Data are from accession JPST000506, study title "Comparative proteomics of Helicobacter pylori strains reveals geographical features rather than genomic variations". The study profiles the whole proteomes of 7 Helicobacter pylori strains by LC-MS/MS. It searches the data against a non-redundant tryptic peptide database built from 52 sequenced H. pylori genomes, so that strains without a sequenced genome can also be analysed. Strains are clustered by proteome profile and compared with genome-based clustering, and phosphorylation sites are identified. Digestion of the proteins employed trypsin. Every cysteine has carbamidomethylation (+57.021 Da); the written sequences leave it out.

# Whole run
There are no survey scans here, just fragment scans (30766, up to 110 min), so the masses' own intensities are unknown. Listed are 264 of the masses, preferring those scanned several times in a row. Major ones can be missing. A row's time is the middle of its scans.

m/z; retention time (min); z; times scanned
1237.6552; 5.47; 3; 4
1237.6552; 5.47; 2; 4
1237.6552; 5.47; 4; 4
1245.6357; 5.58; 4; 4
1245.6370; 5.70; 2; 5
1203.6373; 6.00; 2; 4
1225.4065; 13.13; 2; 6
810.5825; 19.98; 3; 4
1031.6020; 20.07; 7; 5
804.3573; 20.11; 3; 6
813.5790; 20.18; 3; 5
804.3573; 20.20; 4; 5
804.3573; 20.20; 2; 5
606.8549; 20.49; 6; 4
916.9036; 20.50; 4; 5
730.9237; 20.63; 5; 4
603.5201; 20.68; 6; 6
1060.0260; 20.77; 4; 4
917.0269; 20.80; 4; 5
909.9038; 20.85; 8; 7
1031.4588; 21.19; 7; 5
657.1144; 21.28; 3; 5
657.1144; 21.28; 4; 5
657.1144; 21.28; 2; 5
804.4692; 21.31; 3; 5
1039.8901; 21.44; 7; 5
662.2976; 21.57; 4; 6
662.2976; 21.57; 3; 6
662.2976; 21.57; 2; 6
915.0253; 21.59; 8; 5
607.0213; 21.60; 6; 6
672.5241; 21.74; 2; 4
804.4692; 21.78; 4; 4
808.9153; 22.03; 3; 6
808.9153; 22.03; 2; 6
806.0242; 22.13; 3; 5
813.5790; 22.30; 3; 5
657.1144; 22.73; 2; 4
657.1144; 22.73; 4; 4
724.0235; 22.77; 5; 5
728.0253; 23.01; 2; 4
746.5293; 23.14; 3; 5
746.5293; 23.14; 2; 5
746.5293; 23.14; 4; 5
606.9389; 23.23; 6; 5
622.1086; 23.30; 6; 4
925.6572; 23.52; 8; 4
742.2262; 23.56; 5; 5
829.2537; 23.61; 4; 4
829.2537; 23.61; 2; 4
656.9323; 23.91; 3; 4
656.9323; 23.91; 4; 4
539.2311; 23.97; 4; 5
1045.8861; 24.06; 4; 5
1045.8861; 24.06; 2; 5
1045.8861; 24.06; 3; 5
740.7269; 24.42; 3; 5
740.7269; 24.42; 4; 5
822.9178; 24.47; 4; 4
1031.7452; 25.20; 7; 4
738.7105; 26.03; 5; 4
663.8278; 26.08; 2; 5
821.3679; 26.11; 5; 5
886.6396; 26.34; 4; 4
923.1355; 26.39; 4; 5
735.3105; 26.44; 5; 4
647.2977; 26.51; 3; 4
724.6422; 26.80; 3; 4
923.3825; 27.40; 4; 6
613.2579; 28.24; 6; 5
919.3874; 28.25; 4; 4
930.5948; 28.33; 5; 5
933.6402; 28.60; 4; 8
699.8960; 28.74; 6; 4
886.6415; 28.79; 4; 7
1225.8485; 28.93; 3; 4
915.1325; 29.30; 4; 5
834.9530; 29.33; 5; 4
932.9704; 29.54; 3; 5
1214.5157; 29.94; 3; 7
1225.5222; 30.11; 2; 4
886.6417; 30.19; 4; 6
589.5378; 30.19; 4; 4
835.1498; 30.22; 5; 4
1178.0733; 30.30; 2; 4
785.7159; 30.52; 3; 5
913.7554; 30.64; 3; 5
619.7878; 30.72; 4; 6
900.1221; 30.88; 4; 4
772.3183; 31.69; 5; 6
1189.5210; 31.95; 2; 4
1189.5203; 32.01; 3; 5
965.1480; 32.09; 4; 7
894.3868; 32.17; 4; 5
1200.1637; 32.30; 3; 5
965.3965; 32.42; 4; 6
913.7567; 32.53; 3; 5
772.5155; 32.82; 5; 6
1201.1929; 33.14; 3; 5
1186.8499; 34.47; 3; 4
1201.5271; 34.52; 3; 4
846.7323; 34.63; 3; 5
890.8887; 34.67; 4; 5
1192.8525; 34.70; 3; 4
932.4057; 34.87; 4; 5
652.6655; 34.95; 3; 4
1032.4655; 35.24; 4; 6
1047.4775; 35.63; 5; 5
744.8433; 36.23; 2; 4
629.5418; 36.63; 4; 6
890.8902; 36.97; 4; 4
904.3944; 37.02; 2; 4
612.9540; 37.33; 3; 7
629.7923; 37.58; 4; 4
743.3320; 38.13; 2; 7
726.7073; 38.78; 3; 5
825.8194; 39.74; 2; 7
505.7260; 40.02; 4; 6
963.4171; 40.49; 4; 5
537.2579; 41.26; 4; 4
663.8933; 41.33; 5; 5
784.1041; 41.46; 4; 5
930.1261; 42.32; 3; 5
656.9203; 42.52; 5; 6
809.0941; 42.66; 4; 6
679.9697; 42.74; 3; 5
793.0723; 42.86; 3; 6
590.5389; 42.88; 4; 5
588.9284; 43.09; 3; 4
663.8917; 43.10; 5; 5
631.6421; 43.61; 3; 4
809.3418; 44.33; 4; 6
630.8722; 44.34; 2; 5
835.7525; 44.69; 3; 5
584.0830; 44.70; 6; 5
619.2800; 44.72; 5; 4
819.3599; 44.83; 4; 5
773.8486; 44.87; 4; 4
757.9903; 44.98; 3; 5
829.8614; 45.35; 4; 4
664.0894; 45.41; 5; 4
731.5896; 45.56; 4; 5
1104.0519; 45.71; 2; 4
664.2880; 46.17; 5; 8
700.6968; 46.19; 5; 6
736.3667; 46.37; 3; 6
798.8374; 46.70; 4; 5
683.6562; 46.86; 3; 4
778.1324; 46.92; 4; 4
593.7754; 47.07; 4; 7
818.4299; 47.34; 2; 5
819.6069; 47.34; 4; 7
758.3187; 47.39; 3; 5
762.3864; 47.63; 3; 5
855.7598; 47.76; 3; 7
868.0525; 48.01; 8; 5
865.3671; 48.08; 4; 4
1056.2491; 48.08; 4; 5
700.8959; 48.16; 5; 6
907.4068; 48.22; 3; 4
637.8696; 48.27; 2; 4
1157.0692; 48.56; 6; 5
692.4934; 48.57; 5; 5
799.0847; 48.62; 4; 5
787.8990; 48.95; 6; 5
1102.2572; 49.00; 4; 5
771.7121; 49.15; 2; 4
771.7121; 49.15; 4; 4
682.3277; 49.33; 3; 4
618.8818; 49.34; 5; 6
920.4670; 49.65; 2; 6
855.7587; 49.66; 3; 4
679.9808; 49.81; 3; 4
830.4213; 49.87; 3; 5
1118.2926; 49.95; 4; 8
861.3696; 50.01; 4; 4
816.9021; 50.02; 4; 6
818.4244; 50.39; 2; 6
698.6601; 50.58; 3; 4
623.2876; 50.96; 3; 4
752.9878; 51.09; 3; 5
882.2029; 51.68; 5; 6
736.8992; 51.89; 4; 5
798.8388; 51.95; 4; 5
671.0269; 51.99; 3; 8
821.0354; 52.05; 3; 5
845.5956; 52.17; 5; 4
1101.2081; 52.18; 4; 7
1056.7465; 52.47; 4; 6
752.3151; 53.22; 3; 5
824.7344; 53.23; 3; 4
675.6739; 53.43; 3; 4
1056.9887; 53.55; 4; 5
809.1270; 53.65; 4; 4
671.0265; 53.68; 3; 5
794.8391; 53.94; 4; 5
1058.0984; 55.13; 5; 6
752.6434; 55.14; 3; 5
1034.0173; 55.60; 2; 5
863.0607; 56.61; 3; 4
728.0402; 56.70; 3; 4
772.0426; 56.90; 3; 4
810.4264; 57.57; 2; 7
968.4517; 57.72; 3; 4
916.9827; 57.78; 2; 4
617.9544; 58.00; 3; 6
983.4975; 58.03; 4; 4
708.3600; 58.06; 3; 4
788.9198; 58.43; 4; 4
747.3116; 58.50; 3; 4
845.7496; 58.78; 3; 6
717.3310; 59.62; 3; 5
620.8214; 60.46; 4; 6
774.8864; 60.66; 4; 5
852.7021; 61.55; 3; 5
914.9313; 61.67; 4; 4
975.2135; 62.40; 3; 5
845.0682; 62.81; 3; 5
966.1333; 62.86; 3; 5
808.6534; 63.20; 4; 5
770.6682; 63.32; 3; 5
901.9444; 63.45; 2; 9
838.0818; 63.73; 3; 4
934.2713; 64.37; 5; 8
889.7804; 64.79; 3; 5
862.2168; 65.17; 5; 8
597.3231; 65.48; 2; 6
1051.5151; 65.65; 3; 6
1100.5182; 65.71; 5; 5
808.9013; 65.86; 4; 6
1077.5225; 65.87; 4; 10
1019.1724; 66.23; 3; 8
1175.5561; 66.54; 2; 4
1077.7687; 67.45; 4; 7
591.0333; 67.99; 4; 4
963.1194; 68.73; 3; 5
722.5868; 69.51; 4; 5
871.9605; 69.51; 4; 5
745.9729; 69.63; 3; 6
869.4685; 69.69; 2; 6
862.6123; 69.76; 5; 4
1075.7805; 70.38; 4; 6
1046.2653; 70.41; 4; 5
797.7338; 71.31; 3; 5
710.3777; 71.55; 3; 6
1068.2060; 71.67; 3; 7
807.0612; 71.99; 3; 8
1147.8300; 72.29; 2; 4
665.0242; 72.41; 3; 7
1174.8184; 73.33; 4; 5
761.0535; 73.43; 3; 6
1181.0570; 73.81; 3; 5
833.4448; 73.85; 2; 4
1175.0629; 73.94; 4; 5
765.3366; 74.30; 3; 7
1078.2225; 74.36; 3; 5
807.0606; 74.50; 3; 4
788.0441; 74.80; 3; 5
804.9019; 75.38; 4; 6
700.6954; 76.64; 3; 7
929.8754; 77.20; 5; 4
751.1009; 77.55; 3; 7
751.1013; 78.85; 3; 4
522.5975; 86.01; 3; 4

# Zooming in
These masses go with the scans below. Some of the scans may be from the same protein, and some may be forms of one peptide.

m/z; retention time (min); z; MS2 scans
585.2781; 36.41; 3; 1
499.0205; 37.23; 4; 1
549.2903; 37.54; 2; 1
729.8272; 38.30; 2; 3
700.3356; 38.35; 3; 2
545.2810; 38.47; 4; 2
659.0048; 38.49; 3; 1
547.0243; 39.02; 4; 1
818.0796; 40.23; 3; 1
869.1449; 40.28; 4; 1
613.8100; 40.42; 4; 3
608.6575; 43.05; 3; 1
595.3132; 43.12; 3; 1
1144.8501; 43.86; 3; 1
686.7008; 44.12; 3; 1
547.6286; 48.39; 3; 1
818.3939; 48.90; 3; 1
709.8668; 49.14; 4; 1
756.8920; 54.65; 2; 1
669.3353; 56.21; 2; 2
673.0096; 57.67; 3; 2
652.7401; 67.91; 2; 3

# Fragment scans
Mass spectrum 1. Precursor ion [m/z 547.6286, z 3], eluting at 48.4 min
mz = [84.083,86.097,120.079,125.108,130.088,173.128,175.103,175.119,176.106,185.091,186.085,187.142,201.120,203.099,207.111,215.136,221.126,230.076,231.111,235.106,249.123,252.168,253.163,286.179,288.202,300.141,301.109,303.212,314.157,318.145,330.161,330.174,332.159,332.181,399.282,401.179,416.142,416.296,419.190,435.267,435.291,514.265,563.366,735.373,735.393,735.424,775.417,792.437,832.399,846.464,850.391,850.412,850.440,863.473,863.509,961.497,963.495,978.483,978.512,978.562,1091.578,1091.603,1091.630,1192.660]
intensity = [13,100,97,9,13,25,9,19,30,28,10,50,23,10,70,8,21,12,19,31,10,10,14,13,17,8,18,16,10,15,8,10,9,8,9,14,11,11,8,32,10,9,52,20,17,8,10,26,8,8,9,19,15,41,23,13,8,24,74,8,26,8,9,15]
Matched peaks: 84.08 K-NH3 immonium, 86.10 L/I immonium, 120.08 F immonium, 130.09 y1-NH3, 173.13 a2, 185.09 internal TT-H2O, 186.09 internal AN, 187.14 internal TI-CO, 201.12 b2, 203.10 internal TT, 207.11 internal SF-CO, 215.14 internal TI, 221.13 internal FT-CO, 230.08 internal ND, 231.11 internal FT-H2O, 235.11 internal SF, 249.12 internal FT, 286.18 y2-NH3, 301.11 internal DAN, 303.21 y2, 330.16 internal TID, 330.17 b3-H2O, 399.28 y3-NH3, 416.14 internal DAND, 416.30 y3, 563.37 y4, 775.42 y6-NH3, 792.44 y6, 846.46 y7-NH3, 863.47 y7, 961.50 y8-NH3, 963.50 b9, 978.51 y8, 1091.58 y9, 1192.66 y10
ID: LSFTTIDANDFLRK
Reliability: 99%
Protein: Heme transporter BhuA (bhuA_1, A0AAD1DAA1)

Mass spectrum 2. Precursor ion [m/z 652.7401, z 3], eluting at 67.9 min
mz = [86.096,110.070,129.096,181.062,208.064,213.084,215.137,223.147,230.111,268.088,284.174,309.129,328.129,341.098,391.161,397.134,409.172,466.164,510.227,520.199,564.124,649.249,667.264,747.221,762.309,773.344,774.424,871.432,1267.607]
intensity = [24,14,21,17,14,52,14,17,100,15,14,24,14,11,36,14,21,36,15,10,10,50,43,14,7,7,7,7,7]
Matched peaks: -
ID: no peptide assigned

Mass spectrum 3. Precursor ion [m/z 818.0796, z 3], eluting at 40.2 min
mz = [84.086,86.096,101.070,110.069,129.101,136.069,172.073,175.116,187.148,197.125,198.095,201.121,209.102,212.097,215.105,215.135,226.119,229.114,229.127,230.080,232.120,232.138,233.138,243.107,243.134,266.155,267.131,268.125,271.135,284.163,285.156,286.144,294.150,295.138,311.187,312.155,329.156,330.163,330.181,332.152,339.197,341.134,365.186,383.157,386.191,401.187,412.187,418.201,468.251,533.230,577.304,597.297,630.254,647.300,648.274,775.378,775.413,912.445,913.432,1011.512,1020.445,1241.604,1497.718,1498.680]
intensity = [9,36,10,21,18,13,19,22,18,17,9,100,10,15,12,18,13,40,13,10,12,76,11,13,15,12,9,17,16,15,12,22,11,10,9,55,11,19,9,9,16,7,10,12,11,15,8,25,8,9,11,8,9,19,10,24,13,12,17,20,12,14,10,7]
Matched peaks: 86.10 L/I immonium, 110.07 H immonium, 172.07 internal NG, 175.12 y1, 197.13 internal LT-H2O, 201.12 a2, 215.11 y2-NH3, 215.14 internal LT, 229.11 b2, 230.08 internal ND, 232.14 y2, 233.14 y2 13C, 243.13 internal EI, 266.16 internal HK, 271.14 internal NGV, 285.16 internal ING, 312.16 b3-H2O, 329.16 y3-H2O, 330.16 b3, 401.19 y4-NH3, 418.20 y4, 533.23 y5, 597.30 b6-NH3, 630.25 y6-NH3, 775.38 y7, 912.45 y8, 1011.51 y9, 1497.72 y14
ID: DLTINGVEIGTVNDVHKNDADGR
Reliability: 90%
Protein: a variant or close relative of Flagellin B (flaB, Q07911)

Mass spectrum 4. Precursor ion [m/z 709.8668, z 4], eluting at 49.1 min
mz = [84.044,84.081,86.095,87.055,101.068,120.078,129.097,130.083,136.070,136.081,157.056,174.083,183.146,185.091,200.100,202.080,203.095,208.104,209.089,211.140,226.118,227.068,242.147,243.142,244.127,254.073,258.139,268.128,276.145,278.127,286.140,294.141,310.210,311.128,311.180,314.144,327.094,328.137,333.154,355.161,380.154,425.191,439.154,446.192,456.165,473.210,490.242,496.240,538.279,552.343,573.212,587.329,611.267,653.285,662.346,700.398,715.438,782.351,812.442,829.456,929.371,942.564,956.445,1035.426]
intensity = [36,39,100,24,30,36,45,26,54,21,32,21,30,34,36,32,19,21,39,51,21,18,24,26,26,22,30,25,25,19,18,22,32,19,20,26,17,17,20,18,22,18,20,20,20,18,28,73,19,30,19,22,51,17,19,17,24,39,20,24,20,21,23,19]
Matched peaks: 84.04 E-H2O immonium, 84.08 K-NH3 immonium, 86.10 L/I immonium, 87.06 a1, 101.07 Q immonium, 130.08 y1-NH3, 226.12 b2-NH3, 243.14 b2, 258.14 y2-H2O, 276.15 y2, 310.21 internal PLV, 314.14 internal AQN, 456.17 y8-H2O++, 496.24 y4, 552.34 b5, 611.27 y5, 700.40 internal PLVYNI, 715.44 b6, 782.35 y7, 812.44 b7-NH3, 829.46 b7, 929.37 y8, 942.56 b8
ID: NKPLVYNILQAQNIQGLM(+15.99)GNN(+0.98)GYEK
Reliability: 85%
Alternatives: something else (prob. 15%)
Protein: Toxin (F7218_05675, A0A7K1P1H8)

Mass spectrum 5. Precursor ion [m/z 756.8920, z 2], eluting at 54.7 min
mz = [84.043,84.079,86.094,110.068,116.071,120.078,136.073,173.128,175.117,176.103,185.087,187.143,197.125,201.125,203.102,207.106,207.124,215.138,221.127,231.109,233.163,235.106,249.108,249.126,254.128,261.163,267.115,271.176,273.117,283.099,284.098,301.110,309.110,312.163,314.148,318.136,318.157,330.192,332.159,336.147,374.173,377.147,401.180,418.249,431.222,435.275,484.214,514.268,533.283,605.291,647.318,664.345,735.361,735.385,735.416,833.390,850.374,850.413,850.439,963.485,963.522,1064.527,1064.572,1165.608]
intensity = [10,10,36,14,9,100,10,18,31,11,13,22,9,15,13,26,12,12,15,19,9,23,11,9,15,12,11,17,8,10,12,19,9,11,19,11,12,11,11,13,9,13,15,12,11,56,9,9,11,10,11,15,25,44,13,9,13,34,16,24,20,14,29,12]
Compared with scan 1, the neutral mass is about 128.09 Da lighter. Shared peaks include scan 1's b2 and b9. Moved by the same mass: that scan's y4 to 435.28 (y3 here), y6 to 664.35 (y5 here), y7 to 735.39 (y6 here), y8 to 850.41 (y7 here).
Matched peaks: 173.13 a2, 187.14 internal TI-CO, 201.13 b2, 203.10 internal TT, 215.14 internal TI, 221.13 internal FT-CO, 233.16 internal FL-CO, 235.11 internal SF, 249.13 internal FT, 261.16 internal FL, 271.18 y2-NH3, 377.15 internal NDF, 418.25 y3-NH3, 431.22 internal TTID, 435.28 y3, 647.32 y5-NH3, 664.35 y5, 735.39 y6, 833.39 y7-NH3, 850.41 y7, 963.49 b9
ID: LSFTTIDANDFLR
Reliability: 99%
Protein: Heme transporter BhuA (bhuA_1, A0AAD1DAA1)

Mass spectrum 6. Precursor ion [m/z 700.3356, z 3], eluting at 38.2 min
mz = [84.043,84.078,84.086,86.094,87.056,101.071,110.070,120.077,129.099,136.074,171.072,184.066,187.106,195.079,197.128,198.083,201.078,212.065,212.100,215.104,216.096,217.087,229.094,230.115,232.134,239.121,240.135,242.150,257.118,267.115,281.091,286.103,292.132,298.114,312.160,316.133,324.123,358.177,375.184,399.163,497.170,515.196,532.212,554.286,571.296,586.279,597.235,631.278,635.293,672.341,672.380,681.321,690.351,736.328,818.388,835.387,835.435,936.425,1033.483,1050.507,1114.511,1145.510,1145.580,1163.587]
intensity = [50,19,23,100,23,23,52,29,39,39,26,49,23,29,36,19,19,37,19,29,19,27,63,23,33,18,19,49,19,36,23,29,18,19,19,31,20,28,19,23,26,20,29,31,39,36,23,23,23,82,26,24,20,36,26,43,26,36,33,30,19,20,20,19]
Matched peaks: 84.04 Q-NH3 immonium, 86.09 L/I immonium, 87.06 a1, 101.07 Q immonium, 136.07 Y immonium, 212.07 b2-NH3, 229.09 b2, 232.13 y2, 298.11 b3-H2O, 316.13 b3, 358.18 internal TQQ, 399.16 b4-H2O, 515.20 b5-NH3, 532.21 b5, 571.30 y5-CH4SO, 631.28 b6, 635.29 y5, 672.34 y6-CH4SO, 736.33 y6, 1050.51 y9-CH4SO, 1114.51 y9, 1163.59 y10-CH4SO
ID: NNSTDVLQLNTYTQQM(+15.99)GR
Reliability: 90%
Protein: Toxin (F7218_05675, A0A7K1P1H8)

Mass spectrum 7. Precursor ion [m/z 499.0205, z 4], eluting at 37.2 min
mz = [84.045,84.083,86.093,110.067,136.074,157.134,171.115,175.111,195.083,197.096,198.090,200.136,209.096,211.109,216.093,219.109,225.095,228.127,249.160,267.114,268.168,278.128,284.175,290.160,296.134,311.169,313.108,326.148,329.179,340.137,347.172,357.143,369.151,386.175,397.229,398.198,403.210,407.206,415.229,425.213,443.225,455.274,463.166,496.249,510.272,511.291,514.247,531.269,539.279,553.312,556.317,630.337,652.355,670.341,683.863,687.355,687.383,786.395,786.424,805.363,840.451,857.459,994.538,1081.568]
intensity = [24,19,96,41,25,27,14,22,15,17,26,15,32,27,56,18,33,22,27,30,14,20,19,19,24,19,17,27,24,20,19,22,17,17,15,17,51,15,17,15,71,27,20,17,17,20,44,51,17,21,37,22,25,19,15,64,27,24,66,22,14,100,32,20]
Matched peaks: 84.05 Q-NH3 immonium, 86.09 a1, 171.12 internal AV, 200.14 a2, 211.11 b2-NH3, 225.10 internal SH, 228.13 b2, 278.13 internal SHA-H2O, 296.13 internal SHA, 311.17 b3-H2O, 326.15 internal TSH, 329.18 b3, 386.18 y3-NH3, 403.21 y3, 415.23 a4, 425.21 b4-H2O, 443.23 b4, 514.25 y4-NH3, 531.27 y4, 539.28 b5-NH3, 556.32 b5, 630.34 y5, 670.34 y6-NH3, 683.86 y13++, 687.36 y6, 786.42 y7, 840.45 y8-NH3, 857.46 y8, 994.54 y9, 1081.57 y10
ID: INTNIAALTSHAVGVQNNR
Reliability: 99%
Protein: Flagellin B (flaB, Q07911)

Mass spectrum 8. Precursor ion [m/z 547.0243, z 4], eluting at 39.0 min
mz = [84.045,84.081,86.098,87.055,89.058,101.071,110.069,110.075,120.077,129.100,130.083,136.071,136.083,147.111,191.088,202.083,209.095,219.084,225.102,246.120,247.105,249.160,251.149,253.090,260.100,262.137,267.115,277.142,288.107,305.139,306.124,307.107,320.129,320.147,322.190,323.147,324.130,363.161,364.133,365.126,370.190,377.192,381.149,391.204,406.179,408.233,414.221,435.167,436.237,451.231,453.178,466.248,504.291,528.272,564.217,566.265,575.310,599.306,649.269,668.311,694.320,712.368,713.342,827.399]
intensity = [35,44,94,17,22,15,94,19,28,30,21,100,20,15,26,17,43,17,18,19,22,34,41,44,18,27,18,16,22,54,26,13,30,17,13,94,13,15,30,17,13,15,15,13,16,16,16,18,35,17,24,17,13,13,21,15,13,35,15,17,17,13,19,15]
Matched peaks: 84.05 E-H2O immonium, 84.08 K-NH3 immonium, 86.10 L/I immonium, 87.06 a1, 101.07 Q immonium, 110.07 H immonium, 130.08 y1-NH3, 147.11 y1, 262.14 y2, 305.14 b3-H2O, 306.12 b3-NH3, 322.19 internal AHL, 323.15 b3, 324.13 internal DHA, 381.15 internal QDH, 391.20 internal LYN, 408.23 a4, 414.22 internal HLY, 436.24 b4, 451.23 internal HAEL, 453.18 internal DHAE, 504.29 internal LYNL, 575.31 y5, 599.31 b5, 712.37 y6, 713.34 b6, 827.40 y7
ID: NAHLYNLQYLQDHAELDK
Reliability: 99%
Protein: Tetratricopeptide repeat protein (F7218_03780, A0A7K1NZZ4)

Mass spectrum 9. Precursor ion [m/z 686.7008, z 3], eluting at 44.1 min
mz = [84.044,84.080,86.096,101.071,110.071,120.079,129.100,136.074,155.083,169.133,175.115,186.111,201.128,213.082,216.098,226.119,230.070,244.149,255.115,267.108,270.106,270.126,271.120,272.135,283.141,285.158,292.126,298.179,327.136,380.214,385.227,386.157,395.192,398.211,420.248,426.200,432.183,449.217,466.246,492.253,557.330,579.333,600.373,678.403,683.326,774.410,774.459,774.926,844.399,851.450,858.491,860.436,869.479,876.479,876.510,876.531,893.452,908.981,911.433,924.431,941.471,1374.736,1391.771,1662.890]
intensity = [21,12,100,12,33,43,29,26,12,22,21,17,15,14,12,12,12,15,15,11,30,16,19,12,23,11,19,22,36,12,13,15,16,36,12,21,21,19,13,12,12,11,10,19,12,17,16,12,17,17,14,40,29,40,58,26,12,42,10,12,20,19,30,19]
Matched peaks: 84.04 Q-NH3 immonium, 86.10 L/I immonium, 101.07 a2, 136.07 Y immonium, 175.12 y1, 270.11 internal PGD, 298.18 internal PTV, 327.14 internal PGDG, 426.20 internal PGDGV, 449.22 y3-NH3, 466.25 y3, 579.33 y4, 678.40 y5, 774.41 y13++, 851.45 y15-H2O++, 858.49 y7-H2O, 860.44 y15++, 869.48 b17-H2O++, 876.48 y7, 893.45 b10-H2O, 908.98 y16++, 911.43 b10, 1374.74 y11-NH3, 1391.77 y11, 1662.89 y14
ID: GALPGDGVLMRDPTVIYQR
Reliability: 99%
Protein: Heme transporter BhuA (bhuA_1, A0AAD1DAA1)

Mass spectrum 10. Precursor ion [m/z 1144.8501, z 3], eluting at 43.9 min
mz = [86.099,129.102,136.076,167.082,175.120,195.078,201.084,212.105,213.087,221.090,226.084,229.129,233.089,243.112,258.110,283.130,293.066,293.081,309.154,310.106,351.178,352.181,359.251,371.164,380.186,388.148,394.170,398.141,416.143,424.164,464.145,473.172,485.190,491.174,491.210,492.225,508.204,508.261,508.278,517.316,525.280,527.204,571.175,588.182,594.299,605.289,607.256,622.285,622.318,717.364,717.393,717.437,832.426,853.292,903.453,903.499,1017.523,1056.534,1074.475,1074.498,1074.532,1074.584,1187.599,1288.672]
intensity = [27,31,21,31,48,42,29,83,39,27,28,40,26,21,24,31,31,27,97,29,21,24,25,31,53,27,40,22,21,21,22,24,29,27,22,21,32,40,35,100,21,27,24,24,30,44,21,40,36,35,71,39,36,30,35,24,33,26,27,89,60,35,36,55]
Matched peaks: 86.10 L/I immonium, 136.08 Y immonium, 175.12 y1, 195.08 b2-NH3, 212.11 b2, 229.13 y2-NH3, 243.11 internal GNA, 258.11 internal ADA, 309.15 internal PPN, 310.11 b3-NH3, 359.25 y3, 388.15 internal SAND, 473.17 b4-NH3, 491.17 internal PDYD, 508.26 internal PPNAQ, 517.32 y5, 588.18 b5-NH3, 594.30 y12++, 717.39 y7, 832.43 y8, 853.29 b7, 903.45 y9, 1017.52 y10, 1056.53 y11-H2O, 1074.48 y30+++, 1074.53 y11, 1187.60 y12, 1288.67 y13
ID: NPDYDM(+15.99)TPPNAQNPSANDWTLGNADAEGTLAR
Reliability: 90%
Protein: Heme transporter BhuA (bhuA_1, A0AAD1DAA1)

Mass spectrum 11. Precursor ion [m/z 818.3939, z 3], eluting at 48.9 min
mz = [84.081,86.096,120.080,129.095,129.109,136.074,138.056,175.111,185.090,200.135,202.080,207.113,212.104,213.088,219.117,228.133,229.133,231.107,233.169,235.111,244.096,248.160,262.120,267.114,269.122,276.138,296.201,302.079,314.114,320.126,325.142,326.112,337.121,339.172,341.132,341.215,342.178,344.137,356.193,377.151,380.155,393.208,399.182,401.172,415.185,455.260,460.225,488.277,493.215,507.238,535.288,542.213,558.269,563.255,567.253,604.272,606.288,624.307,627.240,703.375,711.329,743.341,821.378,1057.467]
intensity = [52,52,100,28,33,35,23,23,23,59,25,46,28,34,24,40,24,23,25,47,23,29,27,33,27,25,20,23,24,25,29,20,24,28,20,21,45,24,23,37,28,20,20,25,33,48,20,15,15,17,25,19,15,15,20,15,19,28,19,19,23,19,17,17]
Matched peaks: 84.08 K-NH3 immonium, 86.10 L/I immonium, 120.08 F immonium, 136.07 Y immonium, 200.14 a2, 202.08 internal SGG, 228.13 b2, 248.16 y2, 341.22 internal NLI, 342.18 b3, 356.19 internal QNL, 377.15 internal FND, 455.26 b4, 606.29 y5-H2O, 624.31 y5, 711.33 y6, 1057.47 y10-H2O
ID: VQNLIFNNNSFSGGSYSFNDTK
Reliability: 90%
Protein: a variant or close relative of Toxin (F7218_05675, A0A7K1P1H8)

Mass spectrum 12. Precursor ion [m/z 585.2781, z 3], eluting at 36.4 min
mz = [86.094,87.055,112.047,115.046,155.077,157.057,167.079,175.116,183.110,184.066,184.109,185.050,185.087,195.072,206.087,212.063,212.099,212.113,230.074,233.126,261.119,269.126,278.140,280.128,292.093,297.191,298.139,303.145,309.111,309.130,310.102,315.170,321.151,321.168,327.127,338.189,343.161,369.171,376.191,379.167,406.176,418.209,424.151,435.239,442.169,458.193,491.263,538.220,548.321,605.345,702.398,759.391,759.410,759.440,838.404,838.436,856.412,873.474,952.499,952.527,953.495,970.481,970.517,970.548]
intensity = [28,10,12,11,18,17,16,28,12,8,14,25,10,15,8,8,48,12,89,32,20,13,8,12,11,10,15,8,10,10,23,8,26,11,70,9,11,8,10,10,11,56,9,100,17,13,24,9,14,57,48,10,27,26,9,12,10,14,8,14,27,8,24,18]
Matched peaks: 86.09 L/I immonium, 87.06 a1, 175.12 y1, 212.06 b2-H2O, 230.07 b2, 269.13 internal PNG, 315.17 a3, 321.15 y2-NH3, 327.13 internal DPN, 338.19 y2, 343.16 b3, 418.21 y3-NH3, 435.24 y3, 458.19 b4, 538.22 b5-NH3, 548.32 y4, 605.35 y5, 702.40 y6, 759.41 y7, 856.41 y8-NH3, 873.47 y8, 953.50 y9-NH3, 970.52 y9
ID: NN(+0.98)IDPNDPNGPGLPYR
Reliability: 70%
Alternatives: N(+0.98)NIDPNDPNGPGLPYR (prob. 30%)
The fragments leave the site open.
Protein: Heme transporter BhuA (bhuA_1, A0AAD1DAA1)

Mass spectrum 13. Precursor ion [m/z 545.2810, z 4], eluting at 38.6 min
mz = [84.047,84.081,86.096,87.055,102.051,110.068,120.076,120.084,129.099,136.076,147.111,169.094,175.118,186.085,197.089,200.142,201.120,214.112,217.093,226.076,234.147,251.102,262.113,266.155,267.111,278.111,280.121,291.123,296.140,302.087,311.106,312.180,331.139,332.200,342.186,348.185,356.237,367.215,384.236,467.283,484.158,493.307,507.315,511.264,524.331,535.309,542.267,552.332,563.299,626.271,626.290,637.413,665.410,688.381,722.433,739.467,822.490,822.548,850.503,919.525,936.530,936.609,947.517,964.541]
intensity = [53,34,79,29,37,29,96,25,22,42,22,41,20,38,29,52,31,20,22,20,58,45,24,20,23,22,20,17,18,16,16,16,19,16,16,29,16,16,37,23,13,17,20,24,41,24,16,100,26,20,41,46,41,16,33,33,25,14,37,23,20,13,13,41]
Matched peaks: 84.05 E-H2O immonium, 84.08 K-NH3 immonium, 86.10 L/I immonium, 87.06 a1, 120.08 F immonium, 136.08 Y immonium, 147.11 y1, 200.14 a2, 234.15 y2, 348.19 y3, 356.24 a3, 367.22 b3-NH3, 384.24 b3, 511.26 y4, 524.33 a5, 535.31 b5-NH3, 552.33 b5, 626.27 y5, 637.41 a6, 665.41 b6, 722.43 b7, 822.49 a8, 850.50 b8, 936.53 a9, 947.52 b9-NH3, 964.54 b9
ID: NLRPAIGQNVEFNVDYNSK
Reliability: 99%
Protein: a variant or close relative of Heme transporter BhuA (bhuA_1, A0AAD1DAA1)

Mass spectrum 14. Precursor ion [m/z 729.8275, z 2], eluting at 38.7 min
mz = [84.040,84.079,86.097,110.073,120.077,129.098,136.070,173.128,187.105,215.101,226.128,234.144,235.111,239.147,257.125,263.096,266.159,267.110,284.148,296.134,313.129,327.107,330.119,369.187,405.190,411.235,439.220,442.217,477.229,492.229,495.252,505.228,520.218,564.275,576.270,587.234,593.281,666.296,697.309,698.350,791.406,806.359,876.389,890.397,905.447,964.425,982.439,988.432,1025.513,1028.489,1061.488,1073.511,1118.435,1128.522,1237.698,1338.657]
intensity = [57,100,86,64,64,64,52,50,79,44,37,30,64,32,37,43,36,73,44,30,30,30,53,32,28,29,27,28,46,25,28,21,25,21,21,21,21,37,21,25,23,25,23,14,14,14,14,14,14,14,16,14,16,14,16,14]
Matched peaks: 84.08 K-NH3 immonium, 120.08 F immonium, 129.10 y1-H2O, 187.11 a2, 215.10 b2, 234.14 y2, 495.25 y4, 964.43 y9-H2O, 982.44 y9
ID: DVDFAEESANFSK
Reliability: 90%
Protein: Flagellin B (flaB, Q07911)

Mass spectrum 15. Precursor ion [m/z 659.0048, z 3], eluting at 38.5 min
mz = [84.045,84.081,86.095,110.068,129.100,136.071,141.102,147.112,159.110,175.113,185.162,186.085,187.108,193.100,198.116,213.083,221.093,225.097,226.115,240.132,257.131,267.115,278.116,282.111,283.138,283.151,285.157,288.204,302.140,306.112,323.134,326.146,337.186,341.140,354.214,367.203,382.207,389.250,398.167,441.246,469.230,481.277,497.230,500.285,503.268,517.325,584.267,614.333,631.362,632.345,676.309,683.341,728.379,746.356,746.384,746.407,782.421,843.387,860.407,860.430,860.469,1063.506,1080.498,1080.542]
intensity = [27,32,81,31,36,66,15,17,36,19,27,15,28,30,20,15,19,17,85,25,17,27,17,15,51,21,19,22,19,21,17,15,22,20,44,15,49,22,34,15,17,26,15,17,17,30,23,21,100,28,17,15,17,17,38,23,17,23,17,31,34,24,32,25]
Matched peaks: 84.05 Q-NH3 immonium, 86.10 L/I immonium, 159.11 a2, 175.11 y1, 187.11 b2, 283.14 internal PQG, 285.16 internal QGV, 288.20 y2, 302.14 b3, 382.21 internal PQGV, 389.25 y3, 398.17 internal DPQG, 481.28 internal PQGVV, 500.29 y4-NH3, 517.33 y4, 584.27 b6, 614.33 y5-NH3, 631.36 y5, 683.34 b7, 728.38 y6-H2O, 746.38 y6, 782.42 b8, 843.39 y7-NH3, 860.43 y7, 1063.51 y9-NH3, 1080.50 y9
ID: SVDPQGVVIGYNN(+0.98)NQTLR
Reliability: 75%
Alternatives: SVDPQGVVIGYNNN(+0.98)QTLR (prob. 20%)
The fragments leave the site open.
Protein: a variant or close relative of Heme oxygenase HugZ (hugZ, O25087)

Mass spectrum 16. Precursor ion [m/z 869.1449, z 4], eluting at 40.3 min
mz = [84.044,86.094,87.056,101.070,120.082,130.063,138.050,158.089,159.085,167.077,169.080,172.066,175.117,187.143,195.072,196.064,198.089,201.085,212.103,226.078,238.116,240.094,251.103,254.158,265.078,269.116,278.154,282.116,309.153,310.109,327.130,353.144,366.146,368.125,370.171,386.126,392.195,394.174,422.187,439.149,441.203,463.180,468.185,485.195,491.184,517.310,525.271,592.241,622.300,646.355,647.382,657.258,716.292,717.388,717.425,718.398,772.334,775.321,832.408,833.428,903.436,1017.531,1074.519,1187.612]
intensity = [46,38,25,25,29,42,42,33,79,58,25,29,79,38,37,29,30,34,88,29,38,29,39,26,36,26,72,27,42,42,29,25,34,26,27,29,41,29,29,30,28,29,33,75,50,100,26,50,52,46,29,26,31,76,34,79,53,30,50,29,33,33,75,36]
Matched peaks: -
ID: no confident match

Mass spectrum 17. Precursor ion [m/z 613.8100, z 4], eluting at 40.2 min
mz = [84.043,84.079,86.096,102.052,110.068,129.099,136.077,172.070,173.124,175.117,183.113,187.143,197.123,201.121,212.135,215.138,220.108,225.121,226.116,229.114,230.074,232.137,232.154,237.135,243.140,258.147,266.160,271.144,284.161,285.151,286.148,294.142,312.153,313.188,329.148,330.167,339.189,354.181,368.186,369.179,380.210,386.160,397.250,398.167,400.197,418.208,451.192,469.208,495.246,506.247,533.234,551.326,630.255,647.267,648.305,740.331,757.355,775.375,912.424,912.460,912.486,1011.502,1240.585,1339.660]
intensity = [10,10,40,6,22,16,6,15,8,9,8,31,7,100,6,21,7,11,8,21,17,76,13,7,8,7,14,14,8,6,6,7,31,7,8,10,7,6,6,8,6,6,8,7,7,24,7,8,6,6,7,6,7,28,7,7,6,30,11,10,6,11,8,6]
Same neutral mass as scan 3, at another charge and at about the same time. The peaks in common include that scan's b3, y1, y2, y4, y5, y7, y8 and y9.
Matched peaks: 84.04 E-H2O immonium, 84.08 K-NH3 immonium, 86.10 L/I immonium, 172.07 internal NG, 175.12 y1, 187.14 internal LT-CO, 201.12 a2, 215.14 internal LT, 229.11 b2, 230.07 internal ND, 232.14 y2, 237.14 internal VH, 258.15 internal GTV, 266.16 internal HK, 271.14 internal NGV, 312.15 b3-H2O, 329.15 y3-H2O, 330.17 b3, 380.21 internal HKN, 400.20 y4-H2O, 418.21 y4, 506.25 y9++, 533.23 y5, 630.26 y6-NH3, 647.27 y6, 740.33 y14-H2O++, 757.36 y7-H2O, 775.38 y7, 912.42 y8, 1011.50 y9, 1240.59 y11, 1339.66 y12
ID: DLTINGVEIGTVNDVHKNDADGR
Reliability: 99%
Protein: a variant or close relative of Flagellin B (flaB, Q07911)

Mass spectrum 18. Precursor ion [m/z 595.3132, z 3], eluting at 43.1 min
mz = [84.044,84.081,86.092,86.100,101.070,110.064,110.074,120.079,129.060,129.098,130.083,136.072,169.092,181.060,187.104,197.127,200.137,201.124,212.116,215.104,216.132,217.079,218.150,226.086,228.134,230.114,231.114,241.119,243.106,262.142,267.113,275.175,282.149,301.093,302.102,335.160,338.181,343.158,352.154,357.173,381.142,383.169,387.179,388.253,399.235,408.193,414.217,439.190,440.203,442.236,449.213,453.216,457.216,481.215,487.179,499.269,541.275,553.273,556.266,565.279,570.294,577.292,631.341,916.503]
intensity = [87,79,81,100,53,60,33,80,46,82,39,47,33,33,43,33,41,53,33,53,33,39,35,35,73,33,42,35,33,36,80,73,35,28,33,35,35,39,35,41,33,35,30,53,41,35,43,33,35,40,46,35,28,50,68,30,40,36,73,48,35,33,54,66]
Matched peaks: 84.04 E-H2O immonium, 84.08 K-NH3 immonium, 101.07 Q immonium, 130.08 y1-NH3, 187.10 a2, 200.14 y2-H2O, 201.12 y2-NH3, 215.10 b2, 218.15 y2, 275.18 y3, 343.16 internal DVQ, 357.17 internal INE, 388.25 y4, 442.24 b4, 499.27 y5-H2O, 556.27 b5, 631.34 y6, 916.50 y9
ID: VDVQNLAQGDINELGAK
Reliability: 99%
Protein: Flagellar hook-associated protein 2 (fliD, A0AAE7TSF8)

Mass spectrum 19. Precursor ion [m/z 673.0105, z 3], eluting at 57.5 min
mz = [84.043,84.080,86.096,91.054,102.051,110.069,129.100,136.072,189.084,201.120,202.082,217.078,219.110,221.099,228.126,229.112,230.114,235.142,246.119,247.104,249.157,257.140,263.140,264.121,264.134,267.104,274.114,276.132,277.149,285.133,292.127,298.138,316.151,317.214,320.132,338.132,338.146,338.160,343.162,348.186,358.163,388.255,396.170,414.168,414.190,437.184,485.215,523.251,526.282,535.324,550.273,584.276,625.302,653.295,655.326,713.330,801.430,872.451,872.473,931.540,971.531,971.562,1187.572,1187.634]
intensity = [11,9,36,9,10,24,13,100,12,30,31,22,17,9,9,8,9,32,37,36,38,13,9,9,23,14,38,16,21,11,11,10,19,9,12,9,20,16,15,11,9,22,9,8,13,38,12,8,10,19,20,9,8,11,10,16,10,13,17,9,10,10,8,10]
Matched peaks: 84.04 E-H2O immonium, 84.08 K-NH3 immonium, 86.10 L/I immonium, 110.07 H immonium, 129.10 y1-H2O, 264.13 a2, 274.11 b2-H2O, 276.13 internal FAG, 292.13 b2, 298.14 internal VSE-H2O, 316.15 internal VSE, 317.21 y3, 320.13 internal AEH-H2O, 338.15 internal AEH, 388.26 y4, 437.18 b3-H2O, 485.22 internal AEHF, 535.32 y5, 550.27 b4-H2O, 713.33 b5-H2O, 801.43 y7, 872.47 y8, 971.53 y9, 1187.63 y11
ID: QYYIYVSEVAEHFAGLK
Reliability: 99%
Protein: Heme oxygenase HugZ (hugZ, O25087)

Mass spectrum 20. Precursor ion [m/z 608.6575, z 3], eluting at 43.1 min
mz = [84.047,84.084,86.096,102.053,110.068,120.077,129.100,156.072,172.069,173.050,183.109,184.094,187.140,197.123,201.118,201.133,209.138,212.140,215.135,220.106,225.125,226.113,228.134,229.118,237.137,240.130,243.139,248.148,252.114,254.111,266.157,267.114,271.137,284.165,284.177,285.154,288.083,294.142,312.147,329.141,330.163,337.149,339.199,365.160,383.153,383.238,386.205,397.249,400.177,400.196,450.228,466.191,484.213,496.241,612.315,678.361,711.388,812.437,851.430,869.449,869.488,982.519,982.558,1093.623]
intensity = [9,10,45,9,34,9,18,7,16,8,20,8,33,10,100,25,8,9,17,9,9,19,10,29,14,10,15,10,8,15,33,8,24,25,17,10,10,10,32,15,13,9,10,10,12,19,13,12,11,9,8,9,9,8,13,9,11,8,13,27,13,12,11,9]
Compared with scan 17, the neutral mass is about 628.26 Da lighter. Shared peaks include scan 17's b2 and b3. Moved by the same mass: that scan's y9 to 383.24 (y3 here), y11 to 612.32 (y5 here), y12 to 711.39 (y6 here).
Matched peaks: 84.05 E-H2O immonium, 86.10 L/I immonium, 102.05 E immonium, 129.10 y1-H2O, 201.12 a2, 229.12 b2, 266.16 y2-H2O, 271.14 internal NGV, 284.18 y2, 285.15 internal ING, 312.15 b3-H2O, 329.14 internal VND, 330.16 b3, 383.24 y3, 386.21 internal TING, 612.32 y5, 711.39 y6, 812.44 y7, 851.43 y8-H2O, 869.45 y8, 982.52 y9
ID: DLTINGVEIGTVNDVHK
Reliability: 99%
Protein: a variant or close relative of Flagellin B (flaB, Q07911)

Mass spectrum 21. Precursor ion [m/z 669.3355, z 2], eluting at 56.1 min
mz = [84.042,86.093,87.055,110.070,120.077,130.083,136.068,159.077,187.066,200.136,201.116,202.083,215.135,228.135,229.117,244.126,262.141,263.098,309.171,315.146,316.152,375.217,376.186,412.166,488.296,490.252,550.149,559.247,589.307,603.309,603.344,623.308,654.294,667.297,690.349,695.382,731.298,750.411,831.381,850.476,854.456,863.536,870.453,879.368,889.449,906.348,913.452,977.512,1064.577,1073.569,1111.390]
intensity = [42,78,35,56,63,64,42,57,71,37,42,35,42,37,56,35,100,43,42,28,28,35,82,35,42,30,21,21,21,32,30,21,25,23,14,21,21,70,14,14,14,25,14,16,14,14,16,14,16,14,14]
Matched peaks: 86.09 L/I immonium, 87.06 N immonium, 130.08 y1-NH3, 159.08 a2, 187.07 b2, 244.13 y2-H2O, 262.14 y2, 375.22 y3, 376.19 internal LFD, 488.30 y4, 603.31 y11-NH3++, 603.34 y5, 750.41 y6, 977.51 y8, 1064.58 y9
ID: DASSNLFDLIDK
Reliability: 99%
Protein: Periplasmic protein (HGK51_03995, A0ABD7CCL4)

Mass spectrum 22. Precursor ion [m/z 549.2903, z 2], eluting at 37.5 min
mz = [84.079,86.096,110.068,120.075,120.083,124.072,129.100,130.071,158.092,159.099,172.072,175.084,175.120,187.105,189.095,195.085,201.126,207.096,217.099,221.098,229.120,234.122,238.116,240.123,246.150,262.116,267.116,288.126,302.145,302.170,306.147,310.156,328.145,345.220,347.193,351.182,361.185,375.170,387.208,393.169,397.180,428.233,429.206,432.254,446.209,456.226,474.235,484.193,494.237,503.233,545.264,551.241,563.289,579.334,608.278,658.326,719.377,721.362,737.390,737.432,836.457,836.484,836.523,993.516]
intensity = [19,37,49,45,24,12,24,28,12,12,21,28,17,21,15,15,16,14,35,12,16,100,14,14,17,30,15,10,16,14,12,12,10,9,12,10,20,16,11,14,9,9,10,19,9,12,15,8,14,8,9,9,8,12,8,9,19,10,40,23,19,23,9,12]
Matched peaks: 120.08 F immonium, 158.09 y1-NH3, 175.12 y1, 234.12 a2, 246.15 y2, 262.12 b2, 306.15 internal GTF, 345.22 y3, 361.19 b3, 393.17 internal GTFS, 432.25 y4, 579.33 y5, 719.38 y7-H2O, 737.39 y7, 836.46 y8
ID: NFVGTFSVAR
Reliability: 99%
Protein: Heme transporter BhuA (bhuA_1, A0AAD1DAA1)

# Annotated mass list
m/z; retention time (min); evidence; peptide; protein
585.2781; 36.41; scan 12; NN(+0.98)IDPNDPNGPGLPYR (site uncertain); Heme transporter BhuA (A0AAD1DAA1)
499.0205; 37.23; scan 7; INTNIAALTSHAVGVQNNR; flaB
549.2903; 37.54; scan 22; NFVGTFSVAR; Heme transporter BhuA (A0AAD1DAA1)
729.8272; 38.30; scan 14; DVDFAEESANFSK; flaB
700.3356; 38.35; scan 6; NNSTDVLQLNTYTQQM(+15.99)GR; Toxin (A0A7K1P1H8)
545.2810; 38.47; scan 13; NLRPAIGQNVEFNVDYNSK; a variant or close relative of Heme transporter BhuA (A0AAD1DAA1)
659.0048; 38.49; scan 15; SVDPQGVVIGYNN(+0.98)NQTLR (site uncertain); a variant or close relative of hugZ
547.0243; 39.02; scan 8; NAHLYNLQYLQDHAELDK; Tetratricopeptide repeat protein (A0A7K1NZZ4)
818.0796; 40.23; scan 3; DLTINGVEIGTVNDVHKNDADGR; a variant or close relative of flaB
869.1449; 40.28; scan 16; unknown; -
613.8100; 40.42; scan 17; DLTINGVEIGTVNDVHKNDADGR; a variant or close relative of flaB
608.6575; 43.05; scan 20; DLTINGVEIGTVNDVHK; a variant or close relative of flaB
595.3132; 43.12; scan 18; VDVQNLAQGDINELGAK; fliD
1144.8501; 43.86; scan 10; NPDYDM(+15.99)TPPNAQNPSANDWTLGNADAEGTLAR; Heme transporter BhuA (A0AAD1DAA1)
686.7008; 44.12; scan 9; GALPGDGVLMRDPTVIYQR; Heme transporter BhuA (A0AAD1DAA1)
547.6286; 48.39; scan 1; LSFTTIDANDFLRK; Heme transporter BhuA (A0AAD1DAA1)
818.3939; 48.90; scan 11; VQNLIFNNNSFSGGSYSFNDTK; a variant or close relative of Toxin (A0A7K1P1H8)
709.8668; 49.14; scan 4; NKPLVYNILQAQNIQGLM(+15.99)GNN(+0.98)GYEK; Toxin (A0A7K1P1H8)
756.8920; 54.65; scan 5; LSFTTIDANDFLR; Heme transporter BhuA (A0AAD1DAA1)
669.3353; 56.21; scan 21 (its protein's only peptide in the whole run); DASSNLFDLIDK; Periplasmic protein (A0ABD7CCL4) (rests on one peptide)
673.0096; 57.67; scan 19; QYYIYVSEVAEHFAGLK; hugZ
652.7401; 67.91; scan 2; unknown; -

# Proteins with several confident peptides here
- Scans 1, 5, 9, 10, 12, 13 and 22: 7 peptides of Heme transporter BhuA (bhuA_1, A0AAD1DAA1) or of its close relatives.
- Scans 3, 7, 14, 17 and 20: 4 peptides of Flagellin B (flaB, Q07911) or of its close relatives.
- Scans 4, 6 and 11: 3 peptides of Toxin (F7218_05675, A0A7K1P1H8) or of its close relatives.
- Scans 15 and 19: 2 peptides of Heme oxygenase HugZ (hugZ, O25087) or of its close relatives.